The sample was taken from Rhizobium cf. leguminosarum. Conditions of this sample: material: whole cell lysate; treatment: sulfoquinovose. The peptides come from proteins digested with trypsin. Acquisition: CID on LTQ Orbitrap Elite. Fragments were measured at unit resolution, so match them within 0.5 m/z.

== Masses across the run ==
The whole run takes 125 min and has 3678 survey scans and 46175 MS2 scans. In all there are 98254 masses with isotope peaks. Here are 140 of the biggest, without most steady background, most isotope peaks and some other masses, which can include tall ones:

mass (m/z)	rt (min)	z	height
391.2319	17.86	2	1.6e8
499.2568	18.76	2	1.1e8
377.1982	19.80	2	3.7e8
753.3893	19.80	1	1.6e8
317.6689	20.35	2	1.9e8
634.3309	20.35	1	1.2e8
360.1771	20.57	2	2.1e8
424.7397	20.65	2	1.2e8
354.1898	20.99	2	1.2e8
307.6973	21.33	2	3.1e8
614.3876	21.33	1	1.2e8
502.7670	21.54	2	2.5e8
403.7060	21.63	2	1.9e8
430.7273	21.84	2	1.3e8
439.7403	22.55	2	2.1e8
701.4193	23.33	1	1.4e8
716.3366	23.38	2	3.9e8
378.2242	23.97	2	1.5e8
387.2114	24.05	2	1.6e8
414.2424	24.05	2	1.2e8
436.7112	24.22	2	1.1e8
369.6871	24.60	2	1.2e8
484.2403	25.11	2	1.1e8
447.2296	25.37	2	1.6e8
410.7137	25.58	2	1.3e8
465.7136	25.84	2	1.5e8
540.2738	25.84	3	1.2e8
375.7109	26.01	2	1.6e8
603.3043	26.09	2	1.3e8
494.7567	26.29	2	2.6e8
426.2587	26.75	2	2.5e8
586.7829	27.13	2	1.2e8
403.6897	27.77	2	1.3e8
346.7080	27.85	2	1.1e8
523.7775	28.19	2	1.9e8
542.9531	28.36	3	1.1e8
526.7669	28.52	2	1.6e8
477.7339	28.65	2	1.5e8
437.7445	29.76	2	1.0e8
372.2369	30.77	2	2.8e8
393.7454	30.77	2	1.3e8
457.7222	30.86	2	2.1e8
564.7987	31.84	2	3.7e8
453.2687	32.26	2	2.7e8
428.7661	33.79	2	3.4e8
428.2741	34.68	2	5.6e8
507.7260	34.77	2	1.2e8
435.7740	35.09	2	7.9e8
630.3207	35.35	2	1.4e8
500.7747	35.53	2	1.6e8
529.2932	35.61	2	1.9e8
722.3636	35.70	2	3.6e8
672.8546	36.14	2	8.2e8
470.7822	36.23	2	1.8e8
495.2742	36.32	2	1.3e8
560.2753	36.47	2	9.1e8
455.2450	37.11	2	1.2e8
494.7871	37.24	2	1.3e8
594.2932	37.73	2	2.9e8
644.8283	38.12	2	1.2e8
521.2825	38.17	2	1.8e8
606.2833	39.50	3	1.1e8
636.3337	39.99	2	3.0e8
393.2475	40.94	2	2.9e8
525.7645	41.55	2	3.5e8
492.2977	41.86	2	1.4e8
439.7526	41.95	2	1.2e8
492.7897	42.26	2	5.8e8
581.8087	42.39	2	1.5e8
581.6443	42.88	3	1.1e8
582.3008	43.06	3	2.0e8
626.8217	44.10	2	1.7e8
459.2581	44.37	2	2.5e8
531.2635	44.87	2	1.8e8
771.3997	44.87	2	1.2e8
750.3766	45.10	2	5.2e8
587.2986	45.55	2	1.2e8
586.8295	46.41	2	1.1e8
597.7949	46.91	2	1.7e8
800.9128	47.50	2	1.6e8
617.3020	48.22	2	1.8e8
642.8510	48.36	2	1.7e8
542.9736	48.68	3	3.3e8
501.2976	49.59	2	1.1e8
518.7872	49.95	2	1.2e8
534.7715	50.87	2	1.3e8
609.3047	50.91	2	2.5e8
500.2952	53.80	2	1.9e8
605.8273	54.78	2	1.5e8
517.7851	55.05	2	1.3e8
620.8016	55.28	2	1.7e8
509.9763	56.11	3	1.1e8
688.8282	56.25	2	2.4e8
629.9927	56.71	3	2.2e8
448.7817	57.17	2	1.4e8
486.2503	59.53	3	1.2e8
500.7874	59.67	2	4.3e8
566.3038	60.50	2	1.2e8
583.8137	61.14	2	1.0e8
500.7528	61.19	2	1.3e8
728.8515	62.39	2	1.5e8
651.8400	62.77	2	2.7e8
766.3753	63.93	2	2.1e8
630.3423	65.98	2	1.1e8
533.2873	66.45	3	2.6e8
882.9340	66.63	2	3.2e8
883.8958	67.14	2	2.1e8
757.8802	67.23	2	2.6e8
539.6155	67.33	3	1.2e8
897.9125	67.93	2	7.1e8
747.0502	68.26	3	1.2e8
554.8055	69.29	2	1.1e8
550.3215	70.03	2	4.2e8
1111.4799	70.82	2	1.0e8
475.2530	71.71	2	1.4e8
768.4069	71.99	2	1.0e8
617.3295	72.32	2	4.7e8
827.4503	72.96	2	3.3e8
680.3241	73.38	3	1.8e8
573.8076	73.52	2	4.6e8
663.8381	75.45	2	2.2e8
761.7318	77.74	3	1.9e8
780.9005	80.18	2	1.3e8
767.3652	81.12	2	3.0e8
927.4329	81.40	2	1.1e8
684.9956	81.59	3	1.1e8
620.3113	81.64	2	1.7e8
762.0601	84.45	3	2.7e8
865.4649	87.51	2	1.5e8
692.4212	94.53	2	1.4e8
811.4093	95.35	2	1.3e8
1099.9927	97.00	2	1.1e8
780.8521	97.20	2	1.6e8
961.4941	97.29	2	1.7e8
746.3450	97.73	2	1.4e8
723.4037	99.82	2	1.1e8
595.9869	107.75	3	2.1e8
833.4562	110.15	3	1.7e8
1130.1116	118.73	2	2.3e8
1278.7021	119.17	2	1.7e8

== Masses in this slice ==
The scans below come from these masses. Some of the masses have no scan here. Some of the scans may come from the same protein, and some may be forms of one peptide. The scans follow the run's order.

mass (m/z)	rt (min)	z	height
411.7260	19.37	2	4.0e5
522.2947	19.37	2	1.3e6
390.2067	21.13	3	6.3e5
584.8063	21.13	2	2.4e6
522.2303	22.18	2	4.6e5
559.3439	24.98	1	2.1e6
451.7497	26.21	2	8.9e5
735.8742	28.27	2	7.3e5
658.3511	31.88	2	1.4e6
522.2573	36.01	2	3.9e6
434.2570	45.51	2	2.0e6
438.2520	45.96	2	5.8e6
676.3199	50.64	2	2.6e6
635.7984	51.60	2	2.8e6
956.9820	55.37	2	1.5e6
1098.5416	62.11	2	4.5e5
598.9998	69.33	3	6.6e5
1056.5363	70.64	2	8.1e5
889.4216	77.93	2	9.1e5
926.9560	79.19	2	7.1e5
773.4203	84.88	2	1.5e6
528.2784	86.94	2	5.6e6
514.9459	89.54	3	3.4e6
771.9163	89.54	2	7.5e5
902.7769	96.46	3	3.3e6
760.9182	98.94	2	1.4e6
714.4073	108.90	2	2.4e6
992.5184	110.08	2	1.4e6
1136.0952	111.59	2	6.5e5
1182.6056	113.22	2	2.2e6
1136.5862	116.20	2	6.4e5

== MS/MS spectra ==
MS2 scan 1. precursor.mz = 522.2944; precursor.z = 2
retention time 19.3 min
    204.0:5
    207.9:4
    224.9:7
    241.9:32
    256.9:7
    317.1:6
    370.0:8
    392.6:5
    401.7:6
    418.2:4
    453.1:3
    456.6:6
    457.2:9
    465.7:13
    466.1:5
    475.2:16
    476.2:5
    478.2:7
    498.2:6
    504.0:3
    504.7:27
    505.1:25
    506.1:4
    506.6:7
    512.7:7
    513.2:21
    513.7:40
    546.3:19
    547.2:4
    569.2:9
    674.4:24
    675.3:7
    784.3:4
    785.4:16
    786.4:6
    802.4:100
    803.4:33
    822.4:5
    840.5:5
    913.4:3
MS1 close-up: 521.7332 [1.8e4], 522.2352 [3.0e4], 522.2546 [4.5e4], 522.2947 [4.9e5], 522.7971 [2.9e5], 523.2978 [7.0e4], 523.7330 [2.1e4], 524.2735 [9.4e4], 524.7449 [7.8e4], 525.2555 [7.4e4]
Rank 1: LQQQAGTLGK - 99%
Assigned peaks: 802.4 is y8 | 513.7 is precursor-18^2+ | 803.4 is y8 M+1 | 241.9 is b2 | 674.4 is y7 | 546.3 is y6 | 475.2 is y5 | 785.4 is y8-17 | 465.7 is y9^2+ | 569.2 is b5 | 370.0 is b3 | 224.9 is b2-17 | 675.3 is y7 M+1 | 317.1 is y3 | 786.4 is y8-17 M+1 | 498.2 is b4 | 401.7 is y8^2+ | 204.0 is y2 | 476.2 is y5 M+1 | 822.4 is b8-18 | 840.5 is b8 | 547.2 is y6 M+1 | 784.3 is y8-18 | 418.2 is y4 | 913.4 is y9-17

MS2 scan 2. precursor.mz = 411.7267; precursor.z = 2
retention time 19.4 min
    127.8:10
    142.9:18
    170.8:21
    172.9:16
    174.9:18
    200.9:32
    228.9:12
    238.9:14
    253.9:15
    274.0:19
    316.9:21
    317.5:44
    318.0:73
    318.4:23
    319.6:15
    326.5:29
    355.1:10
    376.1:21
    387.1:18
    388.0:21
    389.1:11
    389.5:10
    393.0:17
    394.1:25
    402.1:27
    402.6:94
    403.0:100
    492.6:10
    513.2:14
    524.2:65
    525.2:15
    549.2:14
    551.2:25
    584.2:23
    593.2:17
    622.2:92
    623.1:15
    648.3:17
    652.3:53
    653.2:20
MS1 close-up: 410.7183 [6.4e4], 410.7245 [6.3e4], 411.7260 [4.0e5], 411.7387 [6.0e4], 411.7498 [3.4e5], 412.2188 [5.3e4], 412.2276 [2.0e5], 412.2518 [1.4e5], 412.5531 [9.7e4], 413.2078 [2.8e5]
Rank 1: VTAYAAAR - 95%
Assigned peaks: 402.6 is precursor-18^2+ | 622.2 is y6 | 200.9 is b2 | 551.2 is y5 | 316.9 is y3 | 388.0 is y4 | 174.9 is y1 | 648.3 is b7 | 172.9 is a2 | 623.1 is y6 M+1 | 253.9 is b3-18

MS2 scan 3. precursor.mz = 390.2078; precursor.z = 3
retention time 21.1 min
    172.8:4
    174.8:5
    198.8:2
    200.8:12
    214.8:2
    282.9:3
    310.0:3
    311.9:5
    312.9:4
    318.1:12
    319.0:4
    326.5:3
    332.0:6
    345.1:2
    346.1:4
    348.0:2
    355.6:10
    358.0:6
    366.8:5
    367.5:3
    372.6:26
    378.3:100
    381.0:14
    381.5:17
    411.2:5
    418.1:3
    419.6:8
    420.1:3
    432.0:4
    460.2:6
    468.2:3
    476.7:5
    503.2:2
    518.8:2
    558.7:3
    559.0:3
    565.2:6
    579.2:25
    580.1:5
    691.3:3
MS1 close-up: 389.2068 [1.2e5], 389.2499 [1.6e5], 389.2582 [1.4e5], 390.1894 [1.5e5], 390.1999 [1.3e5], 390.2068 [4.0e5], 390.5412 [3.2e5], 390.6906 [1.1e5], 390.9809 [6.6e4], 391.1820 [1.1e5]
Rank 1: ESNQHLATLR - 90%
Assigned peaks: 579.2 is b5-17 | 318.1 is y8^3+ | 355.6 is y6^2+ or b6^2+ | 460.2 is y4 | 476.7 is y8^2+ | 580.1 is b5-17 M+1

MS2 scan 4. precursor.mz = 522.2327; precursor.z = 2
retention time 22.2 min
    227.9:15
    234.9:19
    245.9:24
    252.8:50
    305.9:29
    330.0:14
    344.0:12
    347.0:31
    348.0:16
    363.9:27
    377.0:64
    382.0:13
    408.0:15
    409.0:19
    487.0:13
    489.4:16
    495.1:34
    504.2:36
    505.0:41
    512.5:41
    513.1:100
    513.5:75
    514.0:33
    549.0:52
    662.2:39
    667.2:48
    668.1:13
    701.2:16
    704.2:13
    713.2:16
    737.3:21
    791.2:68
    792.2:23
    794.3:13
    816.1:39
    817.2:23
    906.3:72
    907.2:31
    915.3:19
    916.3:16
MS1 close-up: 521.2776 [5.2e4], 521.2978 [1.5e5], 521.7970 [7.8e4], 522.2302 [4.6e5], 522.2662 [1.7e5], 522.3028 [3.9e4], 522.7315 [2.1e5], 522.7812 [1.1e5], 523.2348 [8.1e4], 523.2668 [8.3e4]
Rank 1: HDEIGDMAR - 99%
Assigned peaks: 513.1 is precursor-18^2+ | 906.3 is y8 | 791.2 is y7 | 377.0 is y3 | 549.0 is y5 | 252.8 is b2 | 667.2 is b6 | 662.2 is y6 | 495.1 is b4 | 907.2 is y8 M+1 | 245.9 is y2 | 792.2 is y7 M+1 | 234.9 is b2-18 | 227.9 is y2-18 | 382.0 is b3 | 668.1 is b6 M+1

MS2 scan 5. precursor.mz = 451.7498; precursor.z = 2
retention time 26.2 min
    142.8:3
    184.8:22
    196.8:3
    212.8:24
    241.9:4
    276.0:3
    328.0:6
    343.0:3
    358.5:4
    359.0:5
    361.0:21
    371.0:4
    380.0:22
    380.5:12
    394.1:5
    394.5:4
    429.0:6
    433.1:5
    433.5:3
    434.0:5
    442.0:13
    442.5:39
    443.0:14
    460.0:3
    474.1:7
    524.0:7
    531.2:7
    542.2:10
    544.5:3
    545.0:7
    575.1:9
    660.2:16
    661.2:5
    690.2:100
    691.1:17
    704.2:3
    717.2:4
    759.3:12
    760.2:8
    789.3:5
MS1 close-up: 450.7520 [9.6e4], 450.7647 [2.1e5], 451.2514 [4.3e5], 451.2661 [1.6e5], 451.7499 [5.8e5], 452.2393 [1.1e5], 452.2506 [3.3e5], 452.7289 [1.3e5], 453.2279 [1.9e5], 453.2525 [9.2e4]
Rank 1: IVDTIGER - 99%
Assigned peaks: 690.2 is y6 | 442.5 is precursor-18^2+ | 212.8 is b2 | 184.8 is a2 | 361.0 is y3 | 691.1 is y6 M+1 | 542.2 is b5 | 575.1 is y5 | 474.1 is y4 | 524.0 is b5-18 | 429.0 is b4 | 328.0 is b3 | 789.3 is y7 | 343.0 is y3-18

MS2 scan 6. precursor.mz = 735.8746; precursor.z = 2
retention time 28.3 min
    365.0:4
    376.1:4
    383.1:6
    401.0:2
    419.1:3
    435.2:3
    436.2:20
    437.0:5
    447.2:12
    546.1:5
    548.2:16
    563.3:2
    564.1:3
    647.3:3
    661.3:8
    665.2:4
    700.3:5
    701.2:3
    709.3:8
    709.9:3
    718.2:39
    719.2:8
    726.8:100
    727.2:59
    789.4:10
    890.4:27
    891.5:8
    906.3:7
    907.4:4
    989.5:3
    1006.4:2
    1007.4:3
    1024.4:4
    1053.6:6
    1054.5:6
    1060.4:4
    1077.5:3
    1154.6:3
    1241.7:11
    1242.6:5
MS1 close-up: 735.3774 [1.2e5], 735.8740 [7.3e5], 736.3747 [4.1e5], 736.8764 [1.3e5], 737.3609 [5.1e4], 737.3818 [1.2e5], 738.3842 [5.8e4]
Rank 1: QTSTYTQLTATQK - 99%
Assigned peaks: 726.8 is precursor-18^2+ | 890.4 is y8 | 548.2 is y5 | 447.2 is y4 | 1241.7 is y11 | 789.4 is y7 | 661.3 is y6 | 891.5 is y8 M+1 | 906.3 is b8-17 | 1053.6 is y9 | 1242.6 is y11 M+1 | 376.1 is y3 | 665.2 is b6-17 | 907.4 is b8-17 M+1 | 1024.4 is b9 | 1077.5 is b10-18 | 1007.4 is b9-17 | 564.1 is b5-17 | 1154.6 is y10 | 563.3 is b5-18 | 401.0 is b4-17 | 1006.4 is b9-18

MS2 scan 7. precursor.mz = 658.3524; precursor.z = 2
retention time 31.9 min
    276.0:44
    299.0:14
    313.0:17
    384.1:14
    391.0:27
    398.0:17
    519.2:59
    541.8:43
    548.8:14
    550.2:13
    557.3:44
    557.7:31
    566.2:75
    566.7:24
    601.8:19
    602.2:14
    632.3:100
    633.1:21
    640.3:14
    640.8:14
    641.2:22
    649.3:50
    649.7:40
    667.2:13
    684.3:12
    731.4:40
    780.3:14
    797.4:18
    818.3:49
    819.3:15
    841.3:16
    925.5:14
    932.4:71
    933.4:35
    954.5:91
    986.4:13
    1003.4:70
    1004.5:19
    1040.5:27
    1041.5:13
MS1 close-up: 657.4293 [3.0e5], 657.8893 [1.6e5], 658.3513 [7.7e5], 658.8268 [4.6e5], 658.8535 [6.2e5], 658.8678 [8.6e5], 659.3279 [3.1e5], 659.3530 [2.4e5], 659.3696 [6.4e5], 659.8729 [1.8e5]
Rank 1: IAQANSVLQDTR - 99%
Assigned peaks: 632.3 is y5 | 566.2 is y10^2+ | 932.4 is y8 | 1003.4 is y9 | 519.2 is y4 | 649.3 is precursor-18^2+ | 818.3 is y7 | 276.0 is y2 | 731.4 is y6 | 933.4 is y8 M+1 | 391.0 is y3 | 1040.5 is b10 | 633.1 is y5 M+1 | 1004.5 is y9 M+1 | 601.8 is y11^2+ | 797.4 is b8 | 313.0 is b3 | 819.3 is y7 M+1 | 780.3 is b8-17 | 925.5 is b9 | 384.1 is b4 | 1041.5 is b10 M+1 | 986.4 is y9-17 | 667.2 is b7-17 | 684.3 is b7

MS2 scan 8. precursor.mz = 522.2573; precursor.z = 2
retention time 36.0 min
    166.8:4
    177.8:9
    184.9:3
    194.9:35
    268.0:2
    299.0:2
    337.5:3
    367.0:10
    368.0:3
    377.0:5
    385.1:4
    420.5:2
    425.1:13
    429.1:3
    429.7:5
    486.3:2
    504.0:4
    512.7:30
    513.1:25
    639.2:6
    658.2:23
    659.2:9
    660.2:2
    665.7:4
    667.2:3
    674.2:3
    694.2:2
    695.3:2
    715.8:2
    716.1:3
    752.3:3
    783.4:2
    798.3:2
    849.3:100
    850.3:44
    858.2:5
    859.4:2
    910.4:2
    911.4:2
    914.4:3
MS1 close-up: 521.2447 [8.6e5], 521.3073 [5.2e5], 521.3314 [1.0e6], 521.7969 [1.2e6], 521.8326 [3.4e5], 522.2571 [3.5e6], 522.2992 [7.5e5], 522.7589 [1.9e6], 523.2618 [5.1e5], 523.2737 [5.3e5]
Rank 1: GHPLFDMAR - 99%
Assigned peaks: 849.3 is y7 | 850.3 is y7 M+1 | 194.9 is b2 | 513.1 is precursor-18^2+ | 425.1 is y7^2+ | 377.0 is y3 | 752.3 is y6 | 667.2 is b6 | 798.3 is b7

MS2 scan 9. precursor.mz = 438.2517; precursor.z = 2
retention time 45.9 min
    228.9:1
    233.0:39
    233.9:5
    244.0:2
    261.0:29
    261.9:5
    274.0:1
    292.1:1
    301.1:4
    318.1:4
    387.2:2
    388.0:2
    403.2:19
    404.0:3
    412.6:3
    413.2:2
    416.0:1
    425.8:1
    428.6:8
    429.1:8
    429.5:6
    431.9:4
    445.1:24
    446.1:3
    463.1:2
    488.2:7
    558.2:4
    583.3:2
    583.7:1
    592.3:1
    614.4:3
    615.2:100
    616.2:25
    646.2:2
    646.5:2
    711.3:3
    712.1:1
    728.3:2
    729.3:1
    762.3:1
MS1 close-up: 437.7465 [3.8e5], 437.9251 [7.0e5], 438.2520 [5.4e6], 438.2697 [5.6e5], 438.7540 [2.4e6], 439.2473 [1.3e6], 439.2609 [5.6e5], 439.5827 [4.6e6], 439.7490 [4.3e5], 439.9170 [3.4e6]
Rank 1: FLGIGGSPK - 99%
Assigned peaks: 615.2 is y7 | 233.0 is a2 | 261.0 is b2 | 616.2 is y7 M+1 | 445.1 is y5 | 403.2 is a4 | 429.1 is precursor-18^2+ | 488.2 is b5 | 318.1 is b3 | 558.2 is y6 | 301.1 is b3-17 | 446.1 is y5 M+1 | 388.0 is y4 | 728.3 is y8

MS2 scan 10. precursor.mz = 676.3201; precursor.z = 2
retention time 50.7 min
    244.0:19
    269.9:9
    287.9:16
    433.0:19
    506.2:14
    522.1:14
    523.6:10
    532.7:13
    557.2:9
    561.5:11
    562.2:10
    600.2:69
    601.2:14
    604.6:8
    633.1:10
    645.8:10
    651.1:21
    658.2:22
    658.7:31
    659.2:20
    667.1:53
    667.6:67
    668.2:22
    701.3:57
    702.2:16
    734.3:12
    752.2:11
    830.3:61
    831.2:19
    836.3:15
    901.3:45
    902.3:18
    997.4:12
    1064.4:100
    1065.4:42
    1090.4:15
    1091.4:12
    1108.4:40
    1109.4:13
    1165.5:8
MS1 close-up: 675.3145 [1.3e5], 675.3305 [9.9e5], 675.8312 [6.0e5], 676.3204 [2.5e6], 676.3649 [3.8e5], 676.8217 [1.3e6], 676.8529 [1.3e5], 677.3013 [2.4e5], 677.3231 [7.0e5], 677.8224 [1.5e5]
Rank 1: WTYAETPQMPK - 99%
Assigned peaks: 1064.4 is y9 | 600.2 is y5 | 667.6 is precursor-18^2+ | 830.3 is y7 | 701.3 is y6 | 901.3 is y8 | 1065.4 is y9 M+1 | 1108.4 is b9 | 651.1 is b5 | 831.2 is y7 M+1 | 244.0 is y2 | 433.0 is b3-18 | 902.3 is y8 M+1 | 287.9 is b2 | 702.2 is y6 M+1 | 1090.4 is b9-18 | 601.2 is y5 M+1 | 522.1 is b4 | 1109.4 is b9 M+1 | 532.7 is y9^2+ | 734.3 is b6-18 | 752.2 is b6 | 523.6 is y9-18^2+ | 269.9 is b2-18 | 1165.5 is y10

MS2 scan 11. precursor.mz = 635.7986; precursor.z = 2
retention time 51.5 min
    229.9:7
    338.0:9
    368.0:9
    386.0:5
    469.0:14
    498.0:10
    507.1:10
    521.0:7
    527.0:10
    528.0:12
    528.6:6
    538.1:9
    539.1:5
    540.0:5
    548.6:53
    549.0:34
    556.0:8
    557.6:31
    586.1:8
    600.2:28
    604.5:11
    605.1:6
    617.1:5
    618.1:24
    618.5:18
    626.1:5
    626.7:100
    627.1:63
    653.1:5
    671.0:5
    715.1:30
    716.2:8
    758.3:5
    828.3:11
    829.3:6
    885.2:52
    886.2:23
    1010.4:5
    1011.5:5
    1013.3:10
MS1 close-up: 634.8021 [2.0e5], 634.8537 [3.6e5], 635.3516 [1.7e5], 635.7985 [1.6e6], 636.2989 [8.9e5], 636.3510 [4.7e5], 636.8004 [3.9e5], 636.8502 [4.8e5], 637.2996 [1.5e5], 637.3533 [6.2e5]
Rank 1: VGTQGLDMMYR - 99%
Assigned peaks: 626.7 is precursor-18^2+ | 885.2 is y7 | 557.6 is y9^2+ | 715.1 is y5 | 600.2 is y4 | 886.2 is y7 M+1 | 469.0 is y3 | 828.3 is y6 | 507.1 is y8^2+ | 1013.3 is y8 | 538.1 is b6-18 | 338.0 is y2 | 368.0 is b4-18 | 716.2 is y5 M+1 | 586.1 is y10^2+ | 556.0 is b6 | 229.9 is a3 | 829.3 is y6 M+1 | 386.0 is b4 | 671.0 is b7 | 653.1 is b7-18

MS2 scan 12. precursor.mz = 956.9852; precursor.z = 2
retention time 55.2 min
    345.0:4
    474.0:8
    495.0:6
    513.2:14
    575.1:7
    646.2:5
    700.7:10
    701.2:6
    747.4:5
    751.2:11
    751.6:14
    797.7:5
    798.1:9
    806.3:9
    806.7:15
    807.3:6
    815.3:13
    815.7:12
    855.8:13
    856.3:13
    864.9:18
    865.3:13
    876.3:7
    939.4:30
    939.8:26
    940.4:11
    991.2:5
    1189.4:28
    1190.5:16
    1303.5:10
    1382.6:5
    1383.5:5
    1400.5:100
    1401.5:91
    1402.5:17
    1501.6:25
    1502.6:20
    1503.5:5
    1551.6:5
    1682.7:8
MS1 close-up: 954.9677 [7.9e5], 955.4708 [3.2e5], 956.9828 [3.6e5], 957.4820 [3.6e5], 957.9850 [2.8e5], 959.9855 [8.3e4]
Rank 1: AIVQTPNPTDETATELGR - 99%
Assigned peaks: 1400.5 is y13 | 1401.5 is y13 M+1 | 1189.4 is y11 | 1501.6 is y14 | 1502.6 is y14 M+1 | 864.9 is y16^2+ | 1190.5 is y11 M+1 | 751.6 is y14^2+ | 513.2 is b5 | 815.3 is y15^2+ | 855.8 is y16-18^2+ | 700.7 is y13^2+ | 1303.5 is y12 | 806.3 is y15-18^2+ | 474.0 is y4 | 575.1 is y5 | 876.3 is y8 | 495.0 is b5-18 | 646.2 is y6 | 1551.6 is b15-17 | 1383.5 is y13-17 | 991.2 is y9 | 1382.6 is y13-18 | 747.4 is y7 | 345.0 is y3

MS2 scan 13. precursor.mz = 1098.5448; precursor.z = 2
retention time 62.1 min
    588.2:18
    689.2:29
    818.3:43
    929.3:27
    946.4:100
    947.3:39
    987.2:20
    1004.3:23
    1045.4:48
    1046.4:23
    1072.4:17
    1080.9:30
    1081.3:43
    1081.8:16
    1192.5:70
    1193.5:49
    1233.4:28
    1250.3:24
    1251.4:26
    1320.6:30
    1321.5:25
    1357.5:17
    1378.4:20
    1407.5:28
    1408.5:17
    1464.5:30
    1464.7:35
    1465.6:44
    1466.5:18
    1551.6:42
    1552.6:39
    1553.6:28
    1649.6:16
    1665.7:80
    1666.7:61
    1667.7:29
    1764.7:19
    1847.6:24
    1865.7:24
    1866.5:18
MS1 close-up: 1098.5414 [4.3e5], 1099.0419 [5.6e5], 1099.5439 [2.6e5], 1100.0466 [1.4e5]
Rank 1: STNEVNSGSQFVQETGTVLAK - 99%
Assigned peaks: 946.4 is y9 | 1665.7 is y16 | 1192.5 is y11 | 1666.7 is y16 M+1 | 1193.5 is y11 M+1 | 1045.4 is y10 | 818.3 is y8 | 1551.6 is y15 | 947.3 is y9 M+1 | 1552.6 is y15 M+1 | 1464.7 is y14 | 1320.6 is y12 | 689.2 is y7 | 1407.5 is y13 | 1233.4 is b12-17 | 929.3 is y9-17 | 1321.5 is y12 M+1 | 1847.6 is b18-18 | 1865.7 is b18 | 1250.3 is b12 | 1004.3 is b10 | 1046.4 is y10 M+1 | 987.2 is b10-17 | 1378.4 is b13 | 1764.7 is y17 | 1866.5 is b18 M+1 | 588.2 is y6 | 1408.5 is y13 M+1

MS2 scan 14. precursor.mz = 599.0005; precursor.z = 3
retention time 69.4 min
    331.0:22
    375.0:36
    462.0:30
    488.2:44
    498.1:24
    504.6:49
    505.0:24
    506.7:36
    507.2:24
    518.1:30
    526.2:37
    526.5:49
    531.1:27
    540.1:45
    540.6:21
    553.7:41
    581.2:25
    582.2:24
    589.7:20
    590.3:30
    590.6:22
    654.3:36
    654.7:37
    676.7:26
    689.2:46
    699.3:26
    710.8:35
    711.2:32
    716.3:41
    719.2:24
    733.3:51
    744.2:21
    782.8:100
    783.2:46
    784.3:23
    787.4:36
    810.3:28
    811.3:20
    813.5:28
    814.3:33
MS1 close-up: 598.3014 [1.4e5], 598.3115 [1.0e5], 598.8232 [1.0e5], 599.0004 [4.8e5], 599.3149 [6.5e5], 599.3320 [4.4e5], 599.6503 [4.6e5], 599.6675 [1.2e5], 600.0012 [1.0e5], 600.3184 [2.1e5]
Rank 1: TVHFIGAGPGAADLITVR - 90%
Assigned peaks: 504.6 is b11^2+ | 783.2 is b8 | 540.1 is b12^2+ | 488.2 is y4 | 716.3 is y6 | 654.7 is b14^2+ | 787.4 is y7 | 506.7 is y10^2+ | 375.0 is y3 | 710.8 is b15^2+ | 590.3 is y13-18^2+ | 699.3 is y6-17 | 784.3 is b8 M+1

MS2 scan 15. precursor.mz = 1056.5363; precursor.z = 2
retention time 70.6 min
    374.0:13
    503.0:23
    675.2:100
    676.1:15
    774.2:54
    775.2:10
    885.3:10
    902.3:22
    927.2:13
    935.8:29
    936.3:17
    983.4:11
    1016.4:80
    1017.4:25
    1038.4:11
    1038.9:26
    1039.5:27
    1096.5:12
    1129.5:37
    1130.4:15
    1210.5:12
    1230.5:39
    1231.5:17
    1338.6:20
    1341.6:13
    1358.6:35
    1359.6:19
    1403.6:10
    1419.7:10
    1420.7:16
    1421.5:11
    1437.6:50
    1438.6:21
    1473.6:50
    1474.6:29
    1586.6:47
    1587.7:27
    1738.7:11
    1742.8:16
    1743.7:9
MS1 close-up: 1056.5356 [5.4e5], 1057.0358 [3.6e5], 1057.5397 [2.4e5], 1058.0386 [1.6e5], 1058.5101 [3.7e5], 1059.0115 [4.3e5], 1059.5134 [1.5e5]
Rank 1: IQQGVLDQTLNQVGDEAAGR - 99%
Assigned peaks: 675.2 is y7 | 1016.4 is y10 | 774.2 is y8 | 1437.6 is b13 | 1473.6 is y14 | 1586.6 is y15 | 1230.5 is y12 | 1129.5 is y11 | 1358.6 is y13 | 935.8 is y18^2+ | 1474.6 is y14 M+1 | 1587.7 is y15 M+1 | 1017.4 is y10 M+1 | 503.0 is y5 | 902.3 is y9 | 1438.6 is b13 M+1 | 1338.6 is b12 | 1359.6 is y13 M+1 | 1231.5 is y12 M+1 | 1742.8 is y17 | 1420.7 is b13-17 | 1130.4 is y11 M+1 | 676.1 is y7 M+1 | 374.0 is y4 | 1096.5 is b10 | 1210.5 is b11 | 983.4 is b9 | 1421.5 is b13-17 M+1 | 1738.7 is b16 | 775.2 is y8 M+1 | 1419.7 is b13-18 | 885.3 is y9-17 | 1743.7 is y17 M+1

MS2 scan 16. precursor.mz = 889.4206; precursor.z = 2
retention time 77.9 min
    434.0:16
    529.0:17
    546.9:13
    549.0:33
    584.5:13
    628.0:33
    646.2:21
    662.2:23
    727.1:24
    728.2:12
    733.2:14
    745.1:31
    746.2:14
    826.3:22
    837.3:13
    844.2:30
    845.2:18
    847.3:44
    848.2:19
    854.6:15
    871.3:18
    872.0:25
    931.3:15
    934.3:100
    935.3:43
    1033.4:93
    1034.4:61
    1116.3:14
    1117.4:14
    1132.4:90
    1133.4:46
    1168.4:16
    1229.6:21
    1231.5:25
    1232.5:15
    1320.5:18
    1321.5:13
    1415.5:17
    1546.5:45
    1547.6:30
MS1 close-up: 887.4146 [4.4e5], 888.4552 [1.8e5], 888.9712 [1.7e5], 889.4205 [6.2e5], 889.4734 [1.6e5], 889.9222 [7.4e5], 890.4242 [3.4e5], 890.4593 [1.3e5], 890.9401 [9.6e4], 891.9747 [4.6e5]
Rank 1: SADDSAVVVSNAIDAMGR - 99%
Assigned peaks: 934.3 is y9 | 1033.4 is y10 | 1132.4 is y11 | 1034.4 is y10 M+1 | 1133.4 is y11 M+1 | 1546.5 is b16 | 847.3 is y8 | 935.3 is y9 M+1 | 549.0 is y5 | 628.0 is b7-18 | 745.1 is b8 | 844.2 is b9 | 1547.6 is b16 M+1 | 1231.5 is y12 | 727.1 is b8-18 | 662.2 is y6 | 826.3 is b9-18 | 1229.6 is b13 | 646.2 is b7 | 848.2 is y8 M+1 | 845.2 is b9 M+1 | 1415.5 is b15 | 529.0 is b6-18 | 434.0 is y4 | 1232.5 is y12 M+1 | 931.3 is b10 | 746.2 is b8 M+1 | 1116.3 is b12 | 733.2 is y7 | 546.9 is b6 | 728.2 is b8-18 M+1

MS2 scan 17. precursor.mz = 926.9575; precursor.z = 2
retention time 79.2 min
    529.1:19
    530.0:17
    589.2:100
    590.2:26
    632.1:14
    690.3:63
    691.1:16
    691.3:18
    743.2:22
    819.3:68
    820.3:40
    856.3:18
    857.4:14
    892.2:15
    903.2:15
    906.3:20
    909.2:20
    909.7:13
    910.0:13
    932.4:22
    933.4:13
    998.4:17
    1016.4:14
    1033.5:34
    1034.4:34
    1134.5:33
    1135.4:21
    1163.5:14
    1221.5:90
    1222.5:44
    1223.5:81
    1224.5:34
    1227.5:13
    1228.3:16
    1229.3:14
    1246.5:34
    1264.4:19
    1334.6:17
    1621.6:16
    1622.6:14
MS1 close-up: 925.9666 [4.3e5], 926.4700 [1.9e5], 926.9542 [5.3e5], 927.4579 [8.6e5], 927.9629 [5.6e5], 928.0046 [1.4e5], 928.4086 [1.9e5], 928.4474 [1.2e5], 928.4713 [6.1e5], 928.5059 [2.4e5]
Rank 1: MSQGDISTTIETPFIGR - 99%
Assigned peaks: 589.2 is y5 | 1221.5 is y11 | 819.3 is y7 | 690.3 is y6 | 1222.5 is y11 M+1 | 1034.4 is b10 | 1246.5 is b12-18 | 1033.5 is y9 | 1134.5 is y10 | 590.2 is y5 M+1 | 932.4 is y8 | 1135.4 is y10 M+1 | 1264.4 is b12 | 1334.6 is y12 | 691.1 is y6 M+1 | 1621.6 is b15 | 903.2 is b9-18 | 1163.5 is b11 | 632.1 is b6 | 1016.4 is b10-18 or y9-17 | 1622.6 is b15 M+1 | 933.4 is y8 M+1

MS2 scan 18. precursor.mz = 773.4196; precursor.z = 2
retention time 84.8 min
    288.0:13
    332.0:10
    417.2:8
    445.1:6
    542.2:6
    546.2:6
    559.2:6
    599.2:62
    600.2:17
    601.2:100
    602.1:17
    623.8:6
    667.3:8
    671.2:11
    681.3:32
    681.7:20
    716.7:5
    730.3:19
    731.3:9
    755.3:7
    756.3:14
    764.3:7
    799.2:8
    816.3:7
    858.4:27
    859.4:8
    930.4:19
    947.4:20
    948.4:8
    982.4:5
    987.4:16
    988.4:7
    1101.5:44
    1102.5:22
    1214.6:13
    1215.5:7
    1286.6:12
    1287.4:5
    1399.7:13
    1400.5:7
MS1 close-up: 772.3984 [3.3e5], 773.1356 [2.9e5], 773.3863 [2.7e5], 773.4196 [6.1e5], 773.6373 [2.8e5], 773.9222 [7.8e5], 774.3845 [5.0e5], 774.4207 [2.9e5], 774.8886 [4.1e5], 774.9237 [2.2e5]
Rank 1: IAFINEQMPEIIK - 99%
Assigned peaks: 599.2 is y5 | 1101.5 is y9 | 681.3 is y11^2+ | 858.4 is y7 | 1102.5 is y9 M+1 | 947.4 is b8 | 730.3 is y6 | 930.4 is b8-17 | 600.2 is y5 M+1 | 987.4 is y8 | 1214.6 is y10 | 1399.7 is b12 | 1286.6 is b11 | 671.2 is b6-17 | 332.0 is b3 | 731.3 is y6 M+1 | 417.2 is a4 | 948.4 is b8 M+1 | 859.4 is y7 M+1 | 816.3 is b7 | 764.3 is precursor-18^2+ | 1215.5 is y10 M+1 | 988.4 is y8 M+1 | 542.2 is b5-17 | 445.1 is b4 | 559.2 is b5 | 1287.4 is b11 M+1 | 716.7 is y12^2+

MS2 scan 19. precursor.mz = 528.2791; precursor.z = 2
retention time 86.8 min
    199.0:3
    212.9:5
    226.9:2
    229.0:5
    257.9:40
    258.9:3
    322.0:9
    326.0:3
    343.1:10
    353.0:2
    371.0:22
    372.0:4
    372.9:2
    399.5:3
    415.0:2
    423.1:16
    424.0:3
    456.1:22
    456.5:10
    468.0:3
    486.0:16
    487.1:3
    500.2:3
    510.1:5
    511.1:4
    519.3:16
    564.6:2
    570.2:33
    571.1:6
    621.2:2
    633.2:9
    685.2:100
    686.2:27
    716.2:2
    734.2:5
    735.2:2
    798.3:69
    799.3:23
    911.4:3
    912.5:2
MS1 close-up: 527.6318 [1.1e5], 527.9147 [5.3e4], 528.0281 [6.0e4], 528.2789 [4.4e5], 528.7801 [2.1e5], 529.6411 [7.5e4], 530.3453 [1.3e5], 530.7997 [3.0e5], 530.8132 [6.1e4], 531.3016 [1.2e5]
Rank 1: SGLLDFTFR - 99%
Assigned peaks: 685.2 is y5 | 798.3 is y6 | 257.9 is b3 | 570.2 is y4 | 686.2 is y5 M+1 | 799.3 is y6 M+1 | 371.0 is b4 | 456.1 is y7^2+ | 486.0 is b5 | 519.3 is precursor-18^2+ | 423.1 is y3 | 343.1 is y5^2+ or a4 | 322.0 is y2 | 633.2 is b6 | 571.1 is y4 M+1 | 734.2 is b7 | 372.0 is b4 M+1 | 399.5 is y6^2+ | 911.4 is y7 | 468.0 is b5-18 | 424.0 is y3 M+1 | 487.1 is b5 M+1 | 353.0 is b4-18 | 716.2 is b7-18 | 912.5 is y7 M+1 | 735.2 is b7 M+1

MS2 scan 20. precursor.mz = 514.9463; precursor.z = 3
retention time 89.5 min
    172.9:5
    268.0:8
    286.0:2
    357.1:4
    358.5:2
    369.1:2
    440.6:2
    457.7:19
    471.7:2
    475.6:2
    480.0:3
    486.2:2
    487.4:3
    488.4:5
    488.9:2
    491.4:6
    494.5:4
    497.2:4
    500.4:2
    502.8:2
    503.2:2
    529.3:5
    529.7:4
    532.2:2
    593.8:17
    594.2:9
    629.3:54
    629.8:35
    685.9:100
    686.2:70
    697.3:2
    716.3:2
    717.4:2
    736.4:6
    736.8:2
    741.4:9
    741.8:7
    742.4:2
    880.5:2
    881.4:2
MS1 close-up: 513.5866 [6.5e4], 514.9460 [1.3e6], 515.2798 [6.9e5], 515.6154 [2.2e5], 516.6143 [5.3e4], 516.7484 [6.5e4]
Rank 1: ATLAEDLLALYHGR - 99%
Assigned peaks: 685.9 is y12^2+ | 629.3 is y11^2+ | 457.7 is y12^3+ | 593.8 is y10^2+ | 268.0 is b3-18 | 491.4 is y13^3+ | 736.4 is y13^2+ | 172.9 is b2 | 529.3 is y9^2+ | 497.2 is b10-18^2+ | 357.1 is b4 | 532.2 is y4 | 716.3 is y6 | 286.0 is b3 | 369.1 is y3 | 471.7 is y8^2+ | 486.2 is b5

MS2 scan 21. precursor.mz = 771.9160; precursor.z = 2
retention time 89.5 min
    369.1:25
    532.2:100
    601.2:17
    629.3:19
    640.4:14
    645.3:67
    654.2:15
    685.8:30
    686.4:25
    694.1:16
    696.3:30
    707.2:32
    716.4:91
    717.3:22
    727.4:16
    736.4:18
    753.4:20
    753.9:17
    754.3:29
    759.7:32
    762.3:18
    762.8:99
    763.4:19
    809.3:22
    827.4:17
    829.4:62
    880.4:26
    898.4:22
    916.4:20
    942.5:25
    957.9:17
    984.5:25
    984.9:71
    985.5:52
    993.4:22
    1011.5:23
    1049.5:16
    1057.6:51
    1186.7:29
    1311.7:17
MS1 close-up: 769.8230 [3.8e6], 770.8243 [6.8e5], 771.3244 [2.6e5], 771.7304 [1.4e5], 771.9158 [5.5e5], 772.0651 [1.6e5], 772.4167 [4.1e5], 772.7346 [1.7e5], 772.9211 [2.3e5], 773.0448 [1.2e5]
The same neutral mass as scan 20, at another charge and at about the same time. Shared peaks include that scan's y3, y4, y6, y11^2+, y12^2+ and y13^2+.
Rank 1: ATLAEDLLALYHGR - 99%
Assigned peaks: 532.2 is y4 | 762.8 is precursor-18^2+ | 716.4 is y6 | 645.3 is y5 | 829.4 is y7 | 1057.6 is y9 | 696.3 is b7-18 | 685.8 is y12^2+ | 1186.7 is y10 | 880.4 is b9-18 | 369.1 is y3 | 942.5 is y8 | 1011.5 is b10 | 717.3 is y6 M+1 | 993.4 is b10-18 | 809.3 is b8-18 | 898.4 is b9 | 629.3 is y11^2+ | 736.4 is y13^2+ | 827.4 is b8 | 1311.7 is b12 | 601.2 is b6 | 727.4 is y13-18^2+

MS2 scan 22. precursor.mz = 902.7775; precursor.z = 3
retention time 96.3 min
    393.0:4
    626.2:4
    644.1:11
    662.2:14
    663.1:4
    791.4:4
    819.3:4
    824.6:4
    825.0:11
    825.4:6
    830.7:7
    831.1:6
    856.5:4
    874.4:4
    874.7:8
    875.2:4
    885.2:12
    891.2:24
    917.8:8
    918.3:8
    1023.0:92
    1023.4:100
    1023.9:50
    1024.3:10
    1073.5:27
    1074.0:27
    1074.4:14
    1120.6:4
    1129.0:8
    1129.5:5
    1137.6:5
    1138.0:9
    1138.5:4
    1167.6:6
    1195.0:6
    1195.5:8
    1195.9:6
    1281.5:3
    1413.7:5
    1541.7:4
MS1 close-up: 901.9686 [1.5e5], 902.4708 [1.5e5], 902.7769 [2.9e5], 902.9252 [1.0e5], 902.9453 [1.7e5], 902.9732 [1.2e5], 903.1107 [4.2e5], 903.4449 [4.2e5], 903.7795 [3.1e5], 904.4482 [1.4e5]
Rank 1: DTTDQTPLSSVQDLTDYIAAGNKPR - 90%
Assigned peaks: 1023.4 is y19^2+ | 1073.5 is y20^2+ | 662.2 is b6 | 825.0 is y23-18^3+ | 644.1 is b6-18 or y18-18^3+ | 1138.0 is y21^2+ | 918.3 is y17^2+ | 874.7 is y16^2+ | 1195.5 is y22^2+ | 663.1 is b6 M+1

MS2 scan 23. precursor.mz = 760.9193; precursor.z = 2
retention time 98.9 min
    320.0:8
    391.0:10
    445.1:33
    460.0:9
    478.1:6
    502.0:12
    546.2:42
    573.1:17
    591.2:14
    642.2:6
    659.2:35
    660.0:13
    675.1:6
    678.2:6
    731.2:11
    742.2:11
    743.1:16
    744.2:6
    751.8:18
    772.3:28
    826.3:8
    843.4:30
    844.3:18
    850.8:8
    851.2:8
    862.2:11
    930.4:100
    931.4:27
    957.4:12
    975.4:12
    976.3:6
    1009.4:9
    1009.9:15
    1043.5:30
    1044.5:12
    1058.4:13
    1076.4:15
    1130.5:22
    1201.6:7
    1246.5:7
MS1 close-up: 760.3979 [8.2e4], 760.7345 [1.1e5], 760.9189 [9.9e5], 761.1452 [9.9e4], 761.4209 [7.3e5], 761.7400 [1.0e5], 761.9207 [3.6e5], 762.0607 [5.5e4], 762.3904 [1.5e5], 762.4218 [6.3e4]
Rank 1: FGDASISALLTGLQK - 99%
Assigned peaks: 930.4 is y9 | 546.2 is y5 | 659.2 is y6 | 445.1 is y4 | 843.4 is y8 | 1043.5 is y10 | 772.3 is y7 | 931.4 is y9 M+1 | 1130.5 is y11 | 844.3 is y8 M+1 | 751.8 is precursor-18^2+ | 573.1 is b6-18 | 1076.4 is b11 | 591.2 is b6 | 660.0 is y6 M+1 | 1058.4 is b11-18 | 957.4 is b10-18 | 975.4 is b10 | 1044.5 is y10 M+1 | 862.2 is b9 | 731.2 is b8-18 | 391.0 is b4 | 460.0 is b5-18 | 826.3 is y8-17 | 320.0 is b3 | 1246.5 is b13 | 1201.6 is y12 | 976.3 is b10 M+1 | 678.2 is b7 | 478.1 is b5 | 642.2 is y6-17

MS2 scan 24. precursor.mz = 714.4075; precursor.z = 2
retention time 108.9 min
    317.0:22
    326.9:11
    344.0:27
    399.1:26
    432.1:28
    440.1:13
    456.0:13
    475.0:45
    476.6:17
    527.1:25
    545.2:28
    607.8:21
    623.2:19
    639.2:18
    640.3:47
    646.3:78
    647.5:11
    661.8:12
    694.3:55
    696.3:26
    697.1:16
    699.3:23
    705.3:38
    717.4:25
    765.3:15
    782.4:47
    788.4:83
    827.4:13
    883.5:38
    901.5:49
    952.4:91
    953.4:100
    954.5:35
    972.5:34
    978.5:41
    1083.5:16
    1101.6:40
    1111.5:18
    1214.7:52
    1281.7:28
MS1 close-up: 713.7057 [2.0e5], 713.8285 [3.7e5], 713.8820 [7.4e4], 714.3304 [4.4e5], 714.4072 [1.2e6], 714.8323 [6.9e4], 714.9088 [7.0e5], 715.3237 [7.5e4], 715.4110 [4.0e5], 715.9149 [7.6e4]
Rank 1: NVIEALAATIDGIK - 99%
Assigned peaks: 788.4 is y8 | 646.3 is y6 | 1214.7 is y12 | 901.5 is y9 | 782.4 is b8 | 640.3 is b6 | 978.5 is b10-18 | 1101.6 is y11 | 883.5 is b9 | 705.3 is precursor-18^2+ | 972.5 is y10 | 545.2 is y5 | 432.1 is y4 | 1281.7 is b13 | 717.4 is y7 | 527.1 is b5 | 699.3 is y7-18 | 317.0 is y3 | 607.8 is y12^2+ | 623.2 is b6-17 | 1111.5 is b11 | 1083.5 is y11-18 or a11 | 765.3 is b8-17

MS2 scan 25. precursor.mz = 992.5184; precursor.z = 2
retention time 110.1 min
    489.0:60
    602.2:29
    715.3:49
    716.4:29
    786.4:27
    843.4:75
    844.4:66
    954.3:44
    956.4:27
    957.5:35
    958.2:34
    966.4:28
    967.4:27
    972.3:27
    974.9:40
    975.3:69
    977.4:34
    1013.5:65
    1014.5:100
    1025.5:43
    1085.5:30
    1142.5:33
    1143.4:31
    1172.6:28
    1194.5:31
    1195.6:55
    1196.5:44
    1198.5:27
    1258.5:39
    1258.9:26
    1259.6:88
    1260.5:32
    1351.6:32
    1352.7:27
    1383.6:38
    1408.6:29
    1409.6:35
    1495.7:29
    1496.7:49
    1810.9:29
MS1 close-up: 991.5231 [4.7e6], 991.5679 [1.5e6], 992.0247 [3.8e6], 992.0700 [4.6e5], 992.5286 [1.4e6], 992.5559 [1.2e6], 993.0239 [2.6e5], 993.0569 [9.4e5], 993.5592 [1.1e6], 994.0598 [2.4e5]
Rank 1: DLQEEEPALWGLLASRR picked at isotope +1 - 30%; alternatively (+42.01)-M(+15.99)TVHFIGAGPGAADLITVR - 5%; alternatively none of these - 65%
Assigned peaks for the leading candidate: 489.0 is y4 | 715.3 is y6 | 1025.5 is b9 | 958.2 is y8 | 1142.5 is y10 | 602.2 is y5 | 716.4 is y6 M+1

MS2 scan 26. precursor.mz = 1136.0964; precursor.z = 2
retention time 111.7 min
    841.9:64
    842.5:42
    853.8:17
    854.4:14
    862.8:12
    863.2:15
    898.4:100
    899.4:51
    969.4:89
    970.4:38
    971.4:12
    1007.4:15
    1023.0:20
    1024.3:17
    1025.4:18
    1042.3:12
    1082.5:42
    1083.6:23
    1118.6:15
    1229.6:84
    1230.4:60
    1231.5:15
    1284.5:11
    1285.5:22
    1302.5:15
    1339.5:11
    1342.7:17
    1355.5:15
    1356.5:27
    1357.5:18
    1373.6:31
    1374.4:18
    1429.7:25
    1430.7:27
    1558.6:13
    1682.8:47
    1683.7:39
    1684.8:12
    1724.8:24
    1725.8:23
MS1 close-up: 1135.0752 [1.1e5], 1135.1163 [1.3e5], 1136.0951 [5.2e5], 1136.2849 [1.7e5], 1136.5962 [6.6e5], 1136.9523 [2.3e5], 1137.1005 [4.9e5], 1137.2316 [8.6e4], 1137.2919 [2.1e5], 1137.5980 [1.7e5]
Rank 1: LNGEGQNESIFLAPLEEVLAK - 90%
Assigned peaks: 898.4 is y8 | 969.4 is y9 | 1229.6 is y11 | 1230.4 is y11 M+1 | 899.4 is y8 M+1 | 1082.5 is y10 | 970.4 is y9 M+1 | 1373.6 is b13 | 1430.7 is y13 M+1 | 1356.5 is b13-17 | 1429.7 is y13 | 1083.6 is y10 M+1 | 1285.5 is b12-17 | 1025.4 is b10-17 | 1374.4 is b13 M+1 | 1357.5 is b13-17 M+1 | 1342.7 is y12 | 1355.5 is b13-18 | 1302.5 is b12 | 1558.6 is y14 | 1042.3 is b10 | 1284.5 is b12-18

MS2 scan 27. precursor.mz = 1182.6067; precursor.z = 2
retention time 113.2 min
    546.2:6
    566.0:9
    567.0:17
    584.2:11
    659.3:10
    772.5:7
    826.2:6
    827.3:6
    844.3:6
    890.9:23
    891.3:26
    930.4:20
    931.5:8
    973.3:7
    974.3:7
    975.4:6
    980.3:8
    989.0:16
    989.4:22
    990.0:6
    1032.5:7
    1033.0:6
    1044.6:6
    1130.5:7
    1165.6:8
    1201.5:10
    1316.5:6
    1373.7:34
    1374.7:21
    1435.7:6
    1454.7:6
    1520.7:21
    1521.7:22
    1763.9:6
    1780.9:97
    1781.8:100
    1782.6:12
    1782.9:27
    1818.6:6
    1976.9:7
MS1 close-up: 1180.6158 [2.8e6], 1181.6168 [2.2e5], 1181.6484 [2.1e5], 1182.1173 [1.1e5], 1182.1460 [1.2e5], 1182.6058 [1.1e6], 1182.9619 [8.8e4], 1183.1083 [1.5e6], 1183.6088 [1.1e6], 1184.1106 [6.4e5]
Compared with scan 23, the neutral mass is about 843.37 Da heavier. The peaks in common include that scan's y5, y6, y7, y9, y11 and y12. Moved by the same mass: that scan's b7 to 1521.7 (b15 here), b10 to 1818.6 (b18 here).
Rank 1: ADNSPVPYFGDASISALLTGLQK - 99%
Assigned peaks: 1781.8 is y17 M+1 | 1780.9 is y17 | 1373.7 is y14 | 891.3 is y17^2+ | 989.4 is y19^2+ | 1521.7 is b15 | 1520.7 is y15 | 1374.7 is y14 M+1 | 930.4 is y9 | 567.0 is b6-17 | 584.2 is b6 | 1201.5 is y12 | 659.3 is y6 | 566.0 is y11^2+ or b6-18 | 931.5 is y9 M+1 | 1130.5 is y11 | 1032.5 is y20^2+ | 974.3 is b9-17 | 772.5 is y7 | 973.3 is b9-18 | 826.2 is b8-18 | 1316.5 is y13 | 1763.9 is y17-17 | 1818.6 is b18 | 546.2 is y5 | 844.3 is b8

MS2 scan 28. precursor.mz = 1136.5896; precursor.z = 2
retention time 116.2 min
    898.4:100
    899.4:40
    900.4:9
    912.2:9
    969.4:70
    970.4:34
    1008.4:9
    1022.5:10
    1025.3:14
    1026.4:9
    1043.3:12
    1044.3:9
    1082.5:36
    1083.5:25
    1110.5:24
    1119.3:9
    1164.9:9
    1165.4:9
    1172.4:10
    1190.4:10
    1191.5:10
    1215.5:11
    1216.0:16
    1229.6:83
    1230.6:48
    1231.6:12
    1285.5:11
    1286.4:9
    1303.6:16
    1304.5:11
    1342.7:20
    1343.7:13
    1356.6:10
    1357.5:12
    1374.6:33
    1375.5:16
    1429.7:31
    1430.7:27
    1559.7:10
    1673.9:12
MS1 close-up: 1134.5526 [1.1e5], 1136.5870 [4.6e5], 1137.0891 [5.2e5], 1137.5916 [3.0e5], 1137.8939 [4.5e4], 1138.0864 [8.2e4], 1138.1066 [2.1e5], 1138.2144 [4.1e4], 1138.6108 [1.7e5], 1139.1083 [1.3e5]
Relative to scan 26, the neutral mass is about 0.99 Da heavier. Shared peaks include that scan's y8, y9, y10, y11, y12 and y13.
Rank 1: LN(+0.98)GEGQNESIFLAPLEEVLAK - 60%; alternatively LNGEGQN(+0.98)ESIFLAPLEEVLAK - 30%; alternatively none of these - 10%
Assigned peaks for the leading candidate: 898.4 is y8 | 1229.6 is y11 | 969.4 is y9 | 1230.6 is y11 M+1 | 899.4 is y8 M+1 | 1082.5 is y10 | 970.4 is y9 M+1 | 1374.6 is b13 | 1429.7 is y13 | 1430.7 is y13 M+1 | 1083.5 is y10 M+1 | 1342.7 is y12 | 1375.5 is b13 M+1 | 1303.6 is b12 | 1025.3 is b10-18 | 1343.7 is y12 M+1 | 1043.3 is b10 | 1357.5 is b13-17 | 1304.5 is b12 M+1 | 1285.5 is b12-18 | 1172.4 is b11-18 | 1190.4 is b11 | 1356.6 is b13-18 | 1022.5 is y19^2+ | 1044.3 is b10 M+1 | 912.2 is b9-18

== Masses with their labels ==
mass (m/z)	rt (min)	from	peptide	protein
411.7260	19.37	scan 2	VTAYAAAR	Chemotaxis protein (A0A179BHP6)
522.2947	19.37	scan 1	LQQQAGTLGK	Chemotaxis protein (A0A179BHP6)
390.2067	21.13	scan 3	ESNQHLATLR	Glutamate--cysteine ligase (A0A7Y2W929)
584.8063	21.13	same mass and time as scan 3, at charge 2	ESNQHLATLR	Glutamate--cysteine ligase (A0A7Y2W929)
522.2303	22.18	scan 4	HDEIGDMAR	Chemotaxis protein (A0A179BHP6)
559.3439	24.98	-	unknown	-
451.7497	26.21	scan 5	IVDTIGER	Chemotaxis protein (A0A179BHP6)
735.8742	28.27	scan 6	QTSTYTQLTATQK	Chemotaxis protein (A0A179BHP6)
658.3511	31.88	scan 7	IAQANSVLQDTR	Chemotaxis protein (A0A179BHP6)
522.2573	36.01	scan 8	GHPLFDMAR	Glutamate--cysteine ligase (A0A7Y2W929)
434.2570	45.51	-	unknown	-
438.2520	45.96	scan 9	FLGIGGSPK	Glutamate--cysteine ligase (A0A7Y2W929)
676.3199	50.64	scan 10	WTYAETPQMPK	Glutamate--cysteine ligase (A0A7Y2W929)
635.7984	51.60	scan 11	VGTQGLDMMYR	Glutamate--cysteine ligase (A0A7Y2W929)
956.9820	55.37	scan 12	AIVQTPNPTDETATELGR	Chemotaxis protein (A0A179BHP6)
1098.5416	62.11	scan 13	STNEVNSGSQFVQETGTVLAK	Chemotaxis protein (A0A179BHP6)
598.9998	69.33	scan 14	TVHFIGAGPGAADLITVR	Precorrin-4 C(11)-methyltransferase (A0A154IC65)
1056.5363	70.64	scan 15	IQQGVLDQTLNQVGDEAAGR	a variant or close relative of Chemotaxis protein (A0A179BHP6)
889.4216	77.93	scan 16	SADDSAVVVSNAIDAMGR	Chemotaxis protein (A0A179BHP6)
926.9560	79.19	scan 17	MSQGDISTTIETPFIGR	Chemotaxis protein (A0A179BHP6)
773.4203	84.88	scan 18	IAFINEQMPEIIK	Chemotaxis protein (A0A179BHP6)
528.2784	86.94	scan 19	SGLLDFTFR	Glutamate--cysteine ligase (A0A7Y2W929)
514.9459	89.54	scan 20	ATLAEDLLALYHGR	Glutamate--cysteine ligase (A0A7Y2W929)
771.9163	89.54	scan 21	ATLAEDLLALYHGR	Glutamate--cysteine ligase (A0A7Y2W929)
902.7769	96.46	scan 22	DTTDQTPLSSVQDLTDYIAAGNKPR	Glutamate--cysteine ligase (A0A7Y2W929)
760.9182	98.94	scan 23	FGDASISALLTGLQK	Glutamate--cysteine ligase (A0A7Y2W929)
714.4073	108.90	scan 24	NVIEALAATIDGIK	Chemotaxis protein (A0A179BHP6)
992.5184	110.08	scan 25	DLQEEEPALWGLLASRR picked at isotope +1 (only a guess)	-
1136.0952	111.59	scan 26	LNGEGQNESIFLAPLEEVLAK	Glutamate--cysteine ligase (A0A7Y2W929)
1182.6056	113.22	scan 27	ADNSPVPYFGDASISALLTGLQK	Glutamate--cysteine ligase (A0A7Y2W929)
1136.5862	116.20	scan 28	LN(+0.98)GEGQNESIFLAPLEEVLAK (site uncertain)	Glutamate--cysteine ligase (A0A7Y2W929)

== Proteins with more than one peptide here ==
- Scans 1, 2, 4, 5, 6, 7, 12, 13, 15, 16, 17, 18 and 24: 13 peptides of Chemotaxis protein (A4U53_28960, A0A179BHP6, Rhizobium leguminosarum) or of its close relatives.
- Scans 3, 8, 9, 10, 11, 19, 20, 21, 22, 23, 26, 27 and 28: 11 peptides of Glutamate--cysteine ligase (HLI17_32200, A0A7Y2W929, Rhizobium laguerreae). These scans cover residues 4-28, 45-67, 116-125, 135-154, 167-177, 240-248, 384-392, 408-428 and 430-443 of its 457 residues.